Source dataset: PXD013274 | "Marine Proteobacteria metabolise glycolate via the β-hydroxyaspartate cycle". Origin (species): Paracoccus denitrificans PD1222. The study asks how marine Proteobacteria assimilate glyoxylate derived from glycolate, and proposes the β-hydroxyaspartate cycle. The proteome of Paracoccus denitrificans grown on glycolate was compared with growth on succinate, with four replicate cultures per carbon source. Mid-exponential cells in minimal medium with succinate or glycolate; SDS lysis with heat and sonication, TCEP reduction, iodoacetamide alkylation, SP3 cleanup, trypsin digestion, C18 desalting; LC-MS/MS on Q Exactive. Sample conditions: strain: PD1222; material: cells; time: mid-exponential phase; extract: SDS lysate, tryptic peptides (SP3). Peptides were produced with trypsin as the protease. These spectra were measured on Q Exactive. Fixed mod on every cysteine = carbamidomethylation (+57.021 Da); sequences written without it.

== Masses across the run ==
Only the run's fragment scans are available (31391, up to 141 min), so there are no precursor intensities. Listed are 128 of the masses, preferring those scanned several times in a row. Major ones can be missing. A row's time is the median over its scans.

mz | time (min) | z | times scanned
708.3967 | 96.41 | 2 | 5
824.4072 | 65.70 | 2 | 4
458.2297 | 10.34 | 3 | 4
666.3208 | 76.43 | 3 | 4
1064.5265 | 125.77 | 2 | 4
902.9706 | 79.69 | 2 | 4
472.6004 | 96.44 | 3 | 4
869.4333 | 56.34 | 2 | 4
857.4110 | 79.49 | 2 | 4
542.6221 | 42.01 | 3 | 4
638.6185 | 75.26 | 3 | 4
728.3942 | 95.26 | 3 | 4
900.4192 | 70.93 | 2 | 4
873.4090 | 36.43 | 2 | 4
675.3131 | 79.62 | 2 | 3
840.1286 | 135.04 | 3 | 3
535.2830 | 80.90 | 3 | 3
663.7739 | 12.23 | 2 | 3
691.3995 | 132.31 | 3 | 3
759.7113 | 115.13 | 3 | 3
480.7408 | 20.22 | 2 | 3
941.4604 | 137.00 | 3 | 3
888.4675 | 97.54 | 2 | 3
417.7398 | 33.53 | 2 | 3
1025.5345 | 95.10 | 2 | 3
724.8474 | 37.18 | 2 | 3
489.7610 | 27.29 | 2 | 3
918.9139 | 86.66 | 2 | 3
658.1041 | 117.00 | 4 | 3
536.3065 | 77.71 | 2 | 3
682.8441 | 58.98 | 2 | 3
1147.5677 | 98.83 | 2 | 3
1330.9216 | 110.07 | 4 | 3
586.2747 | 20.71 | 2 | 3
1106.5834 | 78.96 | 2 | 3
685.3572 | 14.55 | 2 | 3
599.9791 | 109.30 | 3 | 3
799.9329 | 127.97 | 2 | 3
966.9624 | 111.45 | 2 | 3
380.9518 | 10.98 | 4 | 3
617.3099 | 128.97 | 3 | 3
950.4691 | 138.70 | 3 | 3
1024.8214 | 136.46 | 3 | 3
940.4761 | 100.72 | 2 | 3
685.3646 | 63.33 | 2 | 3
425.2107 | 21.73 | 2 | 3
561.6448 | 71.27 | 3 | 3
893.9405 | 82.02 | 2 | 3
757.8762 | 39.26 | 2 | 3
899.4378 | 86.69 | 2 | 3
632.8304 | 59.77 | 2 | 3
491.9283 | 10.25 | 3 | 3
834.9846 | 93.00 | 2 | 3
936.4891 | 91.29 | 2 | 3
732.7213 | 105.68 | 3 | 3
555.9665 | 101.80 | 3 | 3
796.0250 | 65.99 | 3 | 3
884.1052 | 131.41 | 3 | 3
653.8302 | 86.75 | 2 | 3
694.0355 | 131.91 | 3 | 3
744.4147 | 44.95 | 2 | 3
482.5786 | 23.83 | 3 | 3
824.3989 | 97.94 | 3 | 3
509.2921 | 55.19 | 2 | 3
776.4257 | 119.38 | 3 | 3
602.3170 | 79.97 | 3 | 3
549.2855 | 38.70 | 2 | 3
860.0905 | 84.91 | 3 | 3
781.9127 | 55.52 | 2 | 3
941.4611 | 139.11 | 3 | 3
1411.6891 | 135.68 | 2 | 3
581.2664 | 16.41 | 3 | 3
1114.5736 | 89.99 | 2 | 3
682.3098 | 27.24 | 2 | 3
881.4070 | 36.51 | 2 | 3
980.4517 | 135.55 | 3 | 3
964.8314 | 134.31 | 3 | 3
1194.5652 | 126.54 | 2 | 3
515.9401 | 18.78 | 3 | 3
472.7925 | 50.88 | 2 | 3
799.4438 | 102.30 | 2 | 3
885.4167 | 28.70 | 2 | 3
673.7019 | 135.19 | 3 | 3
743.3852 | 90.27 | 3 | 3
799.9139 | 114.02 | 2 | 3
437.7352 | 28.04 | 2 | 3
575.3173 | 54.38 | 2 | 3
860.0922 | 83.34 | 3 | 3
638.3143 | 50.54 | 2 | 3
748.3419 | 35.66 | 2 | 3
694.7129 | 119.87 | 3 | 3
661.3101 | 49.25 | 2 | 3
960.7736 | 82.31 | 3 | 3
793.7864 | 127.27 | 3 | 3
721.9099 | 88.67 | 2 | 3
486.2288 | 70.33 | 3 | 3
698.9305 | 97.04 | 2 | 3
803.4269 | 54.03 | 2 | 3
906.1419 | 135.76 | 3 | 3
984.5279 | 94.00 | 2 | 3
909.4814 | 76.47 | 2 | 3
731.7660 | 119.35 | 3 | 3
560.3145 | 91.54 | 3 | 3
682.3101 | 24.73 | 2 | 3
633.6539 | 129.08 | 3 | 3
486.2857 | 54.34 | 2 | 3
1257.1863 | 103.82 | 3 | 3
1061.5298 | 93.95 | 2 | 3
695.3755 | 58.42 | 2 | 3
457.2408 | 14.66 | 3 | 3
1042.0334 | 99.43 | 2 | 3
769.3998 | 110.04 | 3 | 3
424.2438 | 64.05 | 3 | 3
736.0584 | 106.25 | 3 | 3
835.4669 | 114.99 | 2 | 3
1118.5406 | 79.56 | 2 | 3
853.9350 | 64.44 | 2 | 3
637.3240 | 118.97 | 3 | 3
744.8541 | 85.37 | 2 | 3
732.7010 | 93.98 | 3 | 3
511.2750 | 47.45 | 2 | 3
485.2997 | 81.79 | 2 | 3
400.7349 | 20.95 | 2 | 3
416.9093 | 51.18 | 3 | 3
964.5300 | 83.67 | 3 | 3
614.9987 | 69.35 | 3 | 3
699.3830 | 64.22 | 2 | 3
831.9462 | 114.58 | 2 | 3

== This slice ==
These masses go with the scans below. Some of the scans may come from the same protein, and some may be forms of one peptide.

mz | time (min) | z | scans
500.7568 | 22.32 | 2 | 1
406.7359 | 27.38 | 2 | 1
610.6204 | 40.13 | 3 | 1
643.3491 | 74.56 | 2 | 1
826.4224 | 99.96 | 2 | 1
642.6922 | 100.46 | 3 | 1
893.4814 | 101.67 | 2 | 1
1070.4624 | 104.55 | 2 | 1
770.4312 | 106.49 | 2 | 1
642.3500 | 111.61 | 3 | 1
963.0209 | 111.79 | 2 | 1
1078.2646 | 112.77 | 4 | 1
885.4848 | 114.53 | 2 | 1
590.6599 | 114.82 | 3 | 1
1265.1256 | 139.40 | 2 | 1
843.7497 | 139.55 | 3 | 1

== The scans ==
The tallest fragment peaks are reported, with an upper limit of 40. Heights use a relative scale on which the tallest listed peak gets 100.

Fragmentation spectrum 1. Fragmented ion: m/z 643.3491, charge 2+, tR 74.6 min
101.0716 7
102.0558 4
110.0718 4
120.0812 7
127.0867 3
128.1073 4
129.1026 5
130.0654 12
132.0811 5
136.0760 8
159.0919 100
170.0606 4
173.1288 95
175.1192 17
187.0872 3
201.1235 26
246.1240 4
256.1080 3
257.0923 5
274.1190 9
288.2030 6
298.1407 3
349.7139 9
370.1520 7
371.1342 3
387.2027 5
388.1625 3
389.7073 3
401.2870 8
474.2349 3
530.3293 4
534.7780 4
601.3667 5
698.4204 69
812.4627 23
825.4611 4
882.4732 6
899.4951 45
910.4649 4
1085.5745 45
Identified fragments: 102.0558: E immonium, 159.0919: W immonium, 173.1288: a2, 175.1192: y1, 201.1235: b2, 246.1240: WS-CO internal, 256.1080: WS-H2O internal, 274.1190: WS internal, 288.2030: y2, 298.1407: PAE internal, 349.7139: y6++, 370.1520: WSN-H2O internal, 387.2027: b3, 388.1625: WSN internal, 401.2870: y3, 474.2349: b4, 530.3293: y4, 534.7780: y9-NH3++, 601.3667: y5, 698.4204: y6, 812.4627: y7, 882.4732: y8-NH3, 899.4951: y8, 1085.5745: y9
Peptide candidates:
1) TVWSNPAEIIR, 0.99

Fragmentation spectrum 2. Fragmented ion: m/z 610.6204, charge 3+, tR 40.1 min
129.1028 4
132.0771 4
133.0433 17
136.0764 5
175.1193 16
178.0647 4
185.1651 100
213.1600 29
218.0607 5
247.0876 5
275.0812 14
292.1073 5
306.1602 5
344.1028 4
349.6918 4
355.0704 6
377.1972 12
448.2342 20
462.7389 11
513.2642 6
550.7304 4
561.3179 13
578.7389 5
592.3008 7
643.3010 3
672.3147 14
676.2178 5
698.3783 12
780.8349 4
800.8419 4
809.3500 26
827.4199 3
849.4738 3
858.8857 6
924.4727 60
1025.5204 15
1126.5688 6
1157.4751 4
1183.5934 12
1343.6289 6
Identified fragments: 133.0433: C(cam) immonium, 175.1193: y1, 185.1651: a2, 213.1600: b2, 218.0607: GC internal, 275.0812: GGC internal, 306.1602: y2, 349.6918: y6++, 377.1972: y3, 448.2342: y4, 462.7389: y8++, 513.2642: y9++, 561.3179: y5, 592.3008: y11++, 672.3147: y12++, 698.3783: y6, 780.8349: y14++, 800.8419: y15-NH3++, 809.3500: y15++, 827.4199: y7, 858.8857: y16++, 924.4727: y8, 1025.5204: y9, 1126.5688: y10, 1183.5934: y11, 1343.6289: y12
Peptide candidates:
1) IVGGCCGTTPEHLAAMR, 0.99

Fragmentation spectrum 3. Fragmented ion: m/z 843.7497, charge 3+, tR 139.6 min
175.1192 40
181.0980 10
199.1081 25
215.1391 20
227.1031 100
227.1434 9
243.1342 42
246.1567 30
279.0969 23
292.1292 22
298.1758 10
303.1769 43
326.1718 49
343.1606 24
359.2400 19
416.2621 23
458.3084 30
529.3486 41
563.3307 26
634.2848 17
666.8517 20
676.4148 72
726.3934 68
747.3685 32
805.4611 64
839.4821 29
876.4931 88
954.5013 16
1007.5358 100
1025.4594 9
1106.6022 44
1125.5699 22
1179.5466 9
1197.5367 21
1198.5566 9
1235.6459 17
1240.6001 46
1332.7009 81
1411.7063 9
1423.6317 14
Identified fragments: 175.1192: y1, 181.0980: TP-H2O internal, 199.1081: TP internal, 227.1031: PE internal, 246.1567: y2, 279.0969: YD internal, 292.1292: b2, 326.1718: PEV internal, 343.1606: DGGL internal, 359.2400: y3, 458.3084: y4, 529.3486: y5, 634.2848: b6, 666.8517: y12++, 676.4148: y6, 747.3685: b7, 805.4611: y7, 876.4931: y8, 1007.5358: y9, 1025.4594: b9, 1106.6022: y10, 1197.5367: b11, 1235.6459: y11, 1332.7009: y12, 1423.6317: b13
Peptide candidates:
1) YQDGGLIYDATPEVMAEFAVLAR, 0.99

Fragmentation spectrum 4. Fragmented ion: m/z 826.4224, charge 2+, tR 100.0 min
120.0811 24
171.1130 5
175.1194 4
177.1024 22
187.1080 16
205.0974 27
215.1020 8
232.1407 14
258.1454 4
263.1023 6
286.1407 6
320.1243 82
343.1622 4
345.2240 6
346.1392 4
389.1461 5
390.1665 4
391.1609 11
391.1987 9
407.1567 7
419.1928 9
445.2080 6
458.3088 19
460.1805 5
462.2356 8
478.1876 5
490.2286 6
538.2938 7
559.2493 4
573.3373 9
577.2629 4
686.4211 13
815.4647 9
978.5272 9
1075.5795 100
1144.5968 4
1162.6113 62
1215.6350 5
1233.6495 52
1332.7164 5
Identified fragments: 120.0811: F immonium, 171.1130: VA internal, 175.1194: y1, 177.1024: a2, 187.1080: DV-CO internal, 205.0974: b2, 215.1020: DV internal, 232.1407: y2, 258.1454: VAS internal, 263.1023: FD internal, 286.1407: DVA internal, 320.1243: b3, 345.2240: y3, 390.1665: PYE internal, 391.1987: a4, 419.1928: b4, 458.3088: y4, 462.2356: a5, 490.2286: b5, 538.2938: y9++, 559.2493: b6-H2O, 573.3373: y5, 577.2629: b6, 686.4211: y6, 815.4647: y7, 978.5272: y8, 1075.5795: y9, 1144.5968: y10-H2O, 1162.6113: y10, 1215.6350: y11-H2O, 1233.6495: y11, 1332.7164: y12
Peptide candidates:
1) GFDVASPYEIDLIGR, 0.99

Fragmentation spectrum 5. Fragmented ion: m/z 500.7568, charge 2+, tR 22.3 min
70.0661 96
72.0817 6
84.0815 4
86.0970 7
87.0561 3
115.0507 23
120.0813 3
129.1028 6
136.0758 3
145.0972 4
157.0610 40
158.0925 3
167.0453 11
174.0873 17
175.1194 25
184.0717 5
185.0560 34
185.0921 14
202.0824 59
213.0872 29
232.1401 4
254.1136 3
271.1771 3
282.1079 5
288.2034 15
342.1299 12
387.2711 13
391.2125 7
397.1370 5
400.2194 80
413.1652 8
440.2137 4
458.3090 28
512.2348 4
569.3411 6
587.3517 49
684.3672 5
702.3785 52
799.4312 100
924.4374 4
Identified fragments: 70.0661: P immonium, 72.0817: V immonium, 86.0970: L/I immonium, 87.0561: N immonium, 158.0925: y1-NH3, 174.0873: a2, 175.1194: y1, 184.0717: b2-H2O, 185.0560: b2-NH3, 185.0921: PD-CO internal, 202.0824: b2, 213.0872: PD internal, 271.1771: y2-NH3, 282.1079: b3-NH3, 288.2034: y2, 342.1299: PDE internal, 387.2711: y3, 391.2125: y7-H2O++, 397.1370: b4-NH3, 400.2194: y7++, 413.1652: PDEA internal, 458.3090: y4, 512.2348: PDEAV internal, 569.3411: y5-H2O, 587.3517: y5, 684.3672: y6-H2O, 702.3785: y6, 799.4312: y7
Peptide candidates:
1) SNPDEAVIR, 0.99

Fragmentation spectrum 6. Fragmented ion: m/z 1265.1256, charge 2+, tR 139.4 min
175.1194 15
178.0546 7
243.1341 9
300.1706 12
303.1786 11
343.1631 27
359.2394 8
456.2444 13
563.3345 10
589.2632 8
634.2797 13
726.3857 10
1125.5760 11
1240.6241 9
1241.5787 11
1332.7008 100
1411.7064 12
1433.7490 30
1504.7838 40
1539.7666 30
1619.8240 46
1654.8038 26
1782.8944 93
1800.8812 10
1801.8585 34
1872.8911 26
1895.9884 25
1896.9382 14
Same neutral mass as scan 3, in a different charge state and at about the same time. The peaks in common include that scan's b6, y1, y3 and y12.
Identified fragments: 175.1194: y1, 343.1631: DGGL internal, 359.2394: y3, 634.2797: b6, 1332.7008: y12, 1433.7490: y13, 1504.7838: y14, 1619.8240: y15, 1782.8944: y16, 1895.9884: y17
Peptide candidates:
1) YQDGGLIYDATPEVMAEFAVLAR, 0.90

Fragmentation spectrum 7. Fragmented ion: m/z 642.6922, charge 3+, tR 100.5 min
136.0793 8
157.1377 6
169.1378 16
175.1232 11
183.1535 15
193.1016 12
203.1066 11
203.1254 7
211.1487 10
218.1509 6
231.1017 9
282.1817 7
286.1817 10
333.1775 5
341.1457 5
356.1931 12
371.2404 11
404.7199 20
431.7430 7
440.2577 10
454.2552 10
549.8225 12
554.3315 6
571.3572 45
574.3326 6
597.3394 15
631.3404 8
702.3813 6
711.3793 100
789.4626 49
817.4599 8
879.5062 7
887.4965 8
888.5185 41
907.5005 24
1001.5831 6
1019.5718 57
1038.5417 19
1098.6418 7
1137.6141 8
Identified fragments: 286.1817: y5++, 341.1457: PEN internal, 356.1931: b6++, 371.2404: b3, 404.7199: b7++, 454.2552: b8++, 554.3315: y5-NH3, 571.3572: y5, 597.3394: b5, 711.3793: b6, 789.4626: y7, 879.5062: a8, 907.5005: b8, 1019.5718: y9, 1038.5417: b9, 1137.6141: b10
Peptide candidates:
1) RLTPENPVMVFAPSVLR, 0.99

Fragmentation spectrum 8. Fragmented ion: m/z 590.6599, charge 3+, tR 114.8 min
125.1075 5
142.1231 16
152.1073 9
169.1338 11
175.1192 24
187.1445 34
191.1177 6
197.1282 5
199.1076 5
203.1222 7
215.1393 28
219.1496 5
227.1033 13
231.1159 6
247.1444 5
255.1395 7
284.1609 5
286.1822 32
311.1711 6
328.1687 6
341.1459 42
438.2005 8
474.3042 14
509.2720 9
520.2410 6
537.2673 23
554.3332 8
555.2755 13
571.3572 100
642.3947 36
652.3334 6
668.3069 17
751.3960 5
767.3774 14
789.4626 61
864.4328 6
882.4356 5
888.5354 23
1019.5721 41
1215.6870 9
Compared with scan 7, this peptide measures about 156.10 Da lighter. Recurring here: that scan's y5, y5++, y7 and y9. Moved by the same mass: scan 7's b3 to 215.1393 (b2 here), b6 to 555.2755 (b5 here), b8 to 751.3960 (b7 here), b9 to 882.4356 (b8 here).
Identified fragments: 175.1192: y1, 187.1445: a2, 197.1282: b2-H2O, 199.1076: TP internal, 203.1222: VM-CO internal, 215.1393: b2, 219.1496: VF-CO internal, 227.1033: PE internal, 231.1159: VM internal, 247.1444: VF internal, 284.1609: PSV internal, 286.1822: y5++, 311.1711: NPV internal, 328.1687: PVM internal, 341.1459: PEN internal, 438.2005: PENP internal, 474.3042: y4, 537.2673: b5-H2O, 554.3332: y5-NH3, 555.2755: b5, 571.3572: y5, 642.3947: y6, 652.3334: b6, 668.3069: PENPVM internal, 751.3960: b7, 789.4626: y7, 864.4328: b8-H2O, 882.4356: b8, 888.5354: y8, 1019.5721: y9, 1215.6870: y11
Peptide candidates:
1) LTPENPVMVFAPSVLR, 0.99

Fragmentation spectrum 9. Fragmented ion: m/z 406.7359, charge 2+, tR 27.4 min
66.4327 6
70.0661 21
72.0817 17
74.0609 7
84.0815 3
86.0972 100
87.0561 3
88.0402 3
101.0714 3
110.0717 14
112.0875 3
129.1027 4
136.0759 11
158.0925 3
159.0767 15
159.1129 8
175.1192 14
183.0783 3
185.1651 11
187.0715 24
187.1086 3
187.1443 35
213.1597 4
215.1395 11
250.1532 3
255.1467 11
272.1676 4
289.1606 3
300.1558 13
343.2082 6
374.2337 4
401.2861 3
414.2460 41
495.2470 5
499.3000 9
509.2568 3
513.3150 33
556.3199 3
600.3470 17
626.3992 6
Identified fragments: 70.0661: P immonium, 72.0817: V immonium, 86.0972: L/I immonium, 88.0402: a1, 112.0875: R-NH3 immonium, 158.0925: y1-NH3, 159.0767: a2, 175.1192: y1, 185.1651: LV-CO internal, 187.0715: b2, 213.1597: LV internal, 255.1467: y2-NH3, 300.1558: b3, 343.2082: y3, 414.2460: y4, 513.3150: y5, 626.3992: y6
Peptide candidates:
1) DALVAAPR, 0.99

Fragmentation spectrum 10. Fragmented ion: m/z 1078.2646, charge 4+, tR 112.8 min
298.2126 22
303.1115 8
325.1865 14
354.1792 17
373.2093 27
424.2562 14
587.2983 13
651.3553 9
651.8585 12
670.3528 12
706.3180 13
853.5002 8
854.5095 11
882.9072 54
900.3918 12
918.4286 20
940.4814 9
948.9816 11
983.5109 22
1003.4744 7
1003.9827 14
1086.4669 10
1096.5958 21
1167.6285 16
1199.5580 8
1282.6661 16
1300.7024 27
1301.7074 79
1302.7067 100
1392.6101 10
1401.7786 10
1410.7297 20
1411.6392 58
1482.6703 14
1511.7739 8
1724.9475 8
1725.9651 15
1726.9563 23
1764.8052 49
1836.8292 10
Identified fragments: 298.2126: LLA internal, 303.1115: NMG internal, 354.1792: APGQ internal, 373.2093: y3, 587.2983: b5, 670.3528: b12++, 706.3180: y11++, 882.9072: y15++, 900.3918: y7, 918.4286: y16++, 940.4814: b18-NH3++, 948.9816: b18++, 983.5109: b8, 1003.4744: y18++, 1003.9827: y18++ 13C, 1086.4669: y8, 1096.5958: b9, 1167.6285: b10, 1199.5580: y9, 1282.6661: b11, 1410.7297: b13, 1411.6392: y11, 1482.6703: y12, 1511.7739: b14, 1764.8052: y15
Peptide candidates:
1) MLGERPWLLADGATGTNLYNMGLAPGQAPDLWCETHPEK, 0.90

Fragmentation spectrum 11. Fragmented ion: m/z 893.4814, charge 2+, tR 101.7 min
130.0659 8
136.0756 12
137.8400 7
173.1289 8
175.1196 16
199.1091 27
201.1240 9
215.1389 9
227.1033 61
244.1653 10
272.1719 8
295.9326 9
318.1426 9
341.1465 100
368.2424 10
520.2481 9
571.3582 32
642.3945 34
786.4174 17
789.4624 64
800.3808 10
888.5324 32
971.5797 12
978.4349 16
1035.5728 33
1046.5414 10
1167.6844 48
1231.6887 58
Compared with scan 8, the neutral mass is about 15.99 Da heavier. Shared peaks include scan 8's b2, y1, y5, y6, y7 and y8. Moved by the same mass: scan 8's y9 to 1035.5728, y11 to 1231.6887.
Identified fragments: 175.1196: y1, 199.1091: TP internal, 215.1389: b2, 227.1033: PE internal, 341.1465: PEN internal, 571.3582: y5, 642.3945: y6, 786.4174: y14++, 789.4624: y7, 888.5324: y8, 1035.5728: y9, 1167.6844: y11-CH4SO, 1231.6887: y11
Peptide candidates:
1) LTPENPVM(ox)VFAPSVLR, 0.99

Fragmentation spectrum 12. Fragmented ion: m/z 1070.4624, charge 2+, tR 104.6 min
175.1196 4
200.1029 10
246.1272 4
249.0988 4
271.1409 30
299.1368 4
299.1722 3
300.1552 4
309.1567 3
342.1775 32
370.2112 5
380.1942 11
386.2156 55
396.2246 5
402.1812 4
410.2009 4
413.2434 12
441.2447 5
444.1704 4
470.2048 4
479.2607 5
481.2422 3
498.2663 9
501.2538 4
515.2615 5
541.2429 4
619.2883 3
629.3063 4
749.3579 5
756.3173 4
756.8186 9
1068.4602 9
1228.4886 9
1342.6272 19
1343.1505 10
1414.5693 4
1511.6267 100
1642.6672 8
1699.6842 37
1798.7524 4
Identified fragments: 175.1196: y1, 200.1029: AQ internal, 271.1409: b3, 299.1722: QAV internal, 342.1775: b4, 370.2112: AQAV internal, 386.2156: y4, 441.2447: b5, 444.1704: PWC internal, 481.2422: b6-NH3, 498.2663: b6, 515.2615: y5, 629.3063: b7, 749.3579: y7, 756.3173: y13++, 1068.4602: y10, 1228.4886: y11, 1414.5693: y12, 1511.6267: y13, 1642.6672: y14, 1699.6842: y15, 1798.7524: y16
Peptide candidates:
1) AAQAVGMPWCGMMSFEPGGR, 0.99

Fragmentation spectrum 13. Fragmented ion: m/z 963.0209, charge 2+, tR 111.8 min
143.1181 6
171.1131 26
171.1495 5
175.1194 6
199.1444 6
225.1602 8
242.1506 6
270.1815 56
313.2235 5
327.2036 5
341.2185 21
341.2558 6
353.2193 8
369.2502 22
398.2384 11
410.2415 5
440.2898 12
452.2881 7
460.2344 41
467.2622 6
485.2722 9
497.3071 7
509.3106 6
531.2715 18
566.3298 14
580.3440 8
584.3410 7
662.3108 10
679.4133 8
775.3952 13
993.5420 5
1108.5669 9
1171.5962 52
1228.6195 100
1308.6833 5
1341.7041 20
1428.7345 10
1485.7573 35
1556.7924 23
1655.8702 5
Identified fragments: 143.1181: a2, 171.1131: b2, 171.1495: VV-CO internal, 175.1194: y1, 199.1444: VV internal, 270.1815: b3, 327.2036: VVAG internal, 341.2558: a4, 369.2502: b4, 440.2898: b5, 460.2344: y4, 497.3071: b6, 531.2715: y5, 566.3298: b7-H2O, 584.3410: b7, 662.3108: y6, 679.4133: b8-H2O, 775.3952: y7, 1171.5962: y11, 1228.6195: y12, 1341.7041: y13, 1428.7345: y14, 1485.7573: y15, 1556.7924: y16, 1655.8702: y17
Peptide candidates:
1) AVVVAGSIGPIGEIMAPMGR, 0.99

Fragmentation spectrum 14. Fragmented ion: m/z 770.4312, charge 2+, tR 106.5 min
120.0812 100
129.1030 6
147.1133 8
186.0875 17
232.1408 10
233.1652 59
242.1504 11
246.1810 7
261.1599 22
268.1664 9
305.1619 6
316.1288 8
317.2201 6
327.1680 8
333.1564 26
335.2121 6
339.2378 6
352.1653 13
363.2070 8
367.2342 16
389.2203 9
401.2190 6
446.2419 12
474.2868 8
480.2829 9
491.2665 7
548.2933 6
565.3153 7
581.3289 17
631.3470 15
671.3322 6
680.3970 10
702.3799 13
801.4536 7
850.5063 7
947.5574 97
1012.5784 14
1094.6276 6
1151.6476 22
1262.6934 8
Identified fragments: 120.0812: F immonium, 129.1030: y1-H2O, 147.1133: y1, 186.0875: QG internal, 233.1652: a2, 242.1504: LQ internal, 246.1810: y2, 261.1599: b2, 268.1664: PGL internal, 317.2201: y3, 333.1564: QGF internal, 367.2342: PGLV internal, 389.2203: b3, 446.2419: b4, 474.2868: y9++, 480.2829: y4, 581.3289: y5, 631.3470: y12-H2O++, 680.3970: y6, 850.5063: y8, 947.5574: y9, 1094.6276: y10, 1151.6476: y11, 1262.6934: y12-NH3
Peptide candidates:
1) FLQGFPGLVTYAVK, 0.99

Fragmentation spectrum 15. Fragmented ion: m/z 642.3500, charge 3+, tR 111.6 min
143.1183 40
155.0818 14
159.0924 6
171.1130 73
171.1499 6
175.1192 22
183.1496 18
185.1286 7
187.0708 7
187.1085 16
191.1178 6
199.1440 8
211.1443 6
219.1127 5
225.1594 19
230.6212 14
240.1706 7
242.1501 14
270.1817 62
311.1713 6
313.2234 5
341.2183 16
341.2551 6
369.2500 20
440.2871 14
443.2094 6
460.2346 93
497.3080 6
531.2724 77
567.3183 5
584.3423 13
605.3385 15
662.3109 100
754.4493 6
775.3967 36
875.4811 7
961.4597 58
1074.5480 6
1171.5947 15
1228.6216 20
Same neutral mass as scan 13, in a different charge state and at about the same time. Shared peaks include scan 13's b7, y1, y4, y5, y6, y7, y11 and y12.
Identified fragments: 143.1183: a2, 155.0818: GP internal, 171.1130: b2, 171.1499: VV-CO internal, 175.1192: y1, 183.1496: PI-CO internal, 187.0708: GE internal, 199.1440: VV internal, 211.1443: PI internal, 230.6212: y4++, 270.1817: b3, 341.2551: a4, 369.2500: b4, 440.2871: b5, 443.2094: y4-NH3, 460.2346: y4, 497.3080: b6, 531.2724: y5, 584.3423: b7, 662.3109: y6, 754.4493: b9, 775.3967: y7, 961.4597: y9, 1074.5480: y10, 1171.5947: y11, 1228.6216: y12
Peptide candidates:
1) AVVVAGSIGPIGEIMAPMGR, 0.99

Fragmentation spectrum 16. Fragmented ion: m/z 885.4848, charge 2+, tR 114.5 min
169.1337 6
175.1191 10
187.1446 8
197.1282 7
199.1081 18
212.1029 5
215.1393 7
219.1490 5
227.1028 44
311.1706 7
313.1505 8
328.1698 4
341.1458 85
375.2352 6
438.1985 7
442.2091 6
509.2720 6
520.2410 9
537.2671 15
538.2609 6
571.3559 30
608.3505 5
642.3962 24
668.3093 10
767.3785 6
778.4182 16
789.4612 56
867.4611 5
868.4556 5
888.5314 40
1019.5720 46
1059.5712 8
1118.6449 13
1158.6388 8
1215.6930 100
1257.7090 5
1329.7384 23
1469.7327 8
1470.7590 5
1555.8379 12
The same neutral mass as scan 8, at another charge and at about the same time. Recurring here: scan 8's b2, y1, y5, y6, y7, y8, y9 and y11.
Identified fragments: 175.1191: y1, 187.1446: a2, 197.1282: b2-H2O, 199.1081: TP internal, 212.1029: NP internal, 215.1393: b2, 227.1028: PE internal, 311.1706: NPV internal, 328.1698: PVM internal, 341.1458: PEN internal, 438.1985: PENP internal, 442.2091: NPVM internal, 537.2671: b5-H2O, 571.3559: y5, 608.3505: y11++, 642.3962: y6, 668.3093: PENPVM internal, 778.4182: y14++, 789.4612: y7, 888.5314: y8, 1019.5720: y9, 1118.6449: y10, 1215.6930: y11, 1329.7384: y12, 1555.8379: y14
Peptide candidates:
1) LTPENPVMVFAPSVLR, 0.99

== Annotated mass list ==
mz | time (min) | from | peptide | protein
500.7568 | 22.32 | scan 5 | SNPDEAVIR | ornithine decarboxylase (A1B4G8)
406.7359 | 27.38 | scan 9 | DALVAAPR | Homocysteine S-methyltransferase (A1B924)
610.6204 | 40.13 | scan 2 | IVGGCCGTTPEHLAAMR | Homocysteine S-methyltransferase (A1B924)
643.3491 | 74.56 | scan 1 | TVWSNPAEIIR | ornithine decarboxylase (A1B4G8)
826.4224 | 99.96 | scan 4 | GFDVASPYEIDLIGR | ornithine decarboxylase (A1B4G8)
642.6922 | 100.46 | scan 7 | RLTPENPVMVFAPSVLR | ornithine decarboxylase (A1B4G8)
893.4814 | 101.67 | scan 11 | LTPENPVM(ox)VFAPSVLR | ornithine decarboxylase (A1B4G8)
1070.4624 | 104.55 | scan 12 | AAQAVGMPWCGMMSFEPGGR | Homocysteine S-methyltransferase (A1B924)
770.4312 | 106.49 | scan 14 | FLQGFPGLVTYAVK | ornithine decarboxylase (A1B4G8)
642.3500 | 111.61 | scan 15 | AVVVAGSIGPIGEIMAPMGR | Homocysteine S-methyltransferase (A1B924)
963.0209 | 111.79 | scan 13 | AVVVAGSIGPIGEIMAPMGR | Homocysteine S-methyltransferase (A1B924)
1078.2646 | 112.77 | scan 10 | MLGERPWLLADGATGTNLYNMGLAPGQAPDLWCETHPEK | Homocysteine S-methyltransferase (A1B924)
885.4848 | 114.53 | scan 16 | LTPENPVMVFAPSVLR | ornithine decarboxylase (A1B4G8)
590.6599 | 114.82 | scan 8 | LTPENPVMVFAPSVLR | ornithine decarboxylase (A1B4G8)
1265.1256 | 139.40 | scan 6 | YQDGGLIYDATPEVMAEFAVLAR | Homocysteine S-methyltransferase (A1B924)
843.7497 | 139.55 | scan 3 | YQDGGLIYDATPEVMAEFAVLAR | Homocysteine S-methyltransferase (A1B924)

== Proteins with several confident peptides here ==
- Scans 1, 4, 5, 7, 8, 11, 14 and 16: 6 peptides of ornithine decarboxylase (Pden_2321, A1B4G8). These scans cover residues 13-40, 46-68 and 77-91 of its 387 residues.
- Scans 2, 3, 6, 9, 10, 12, 13 and 15: 6 peptides of Homocysteine S-methyltransferase (Pden_3952, A1B924). These scans cover residues 8-46, 104-123, 165-184, 246-268 and 274-298 of its 319 residues.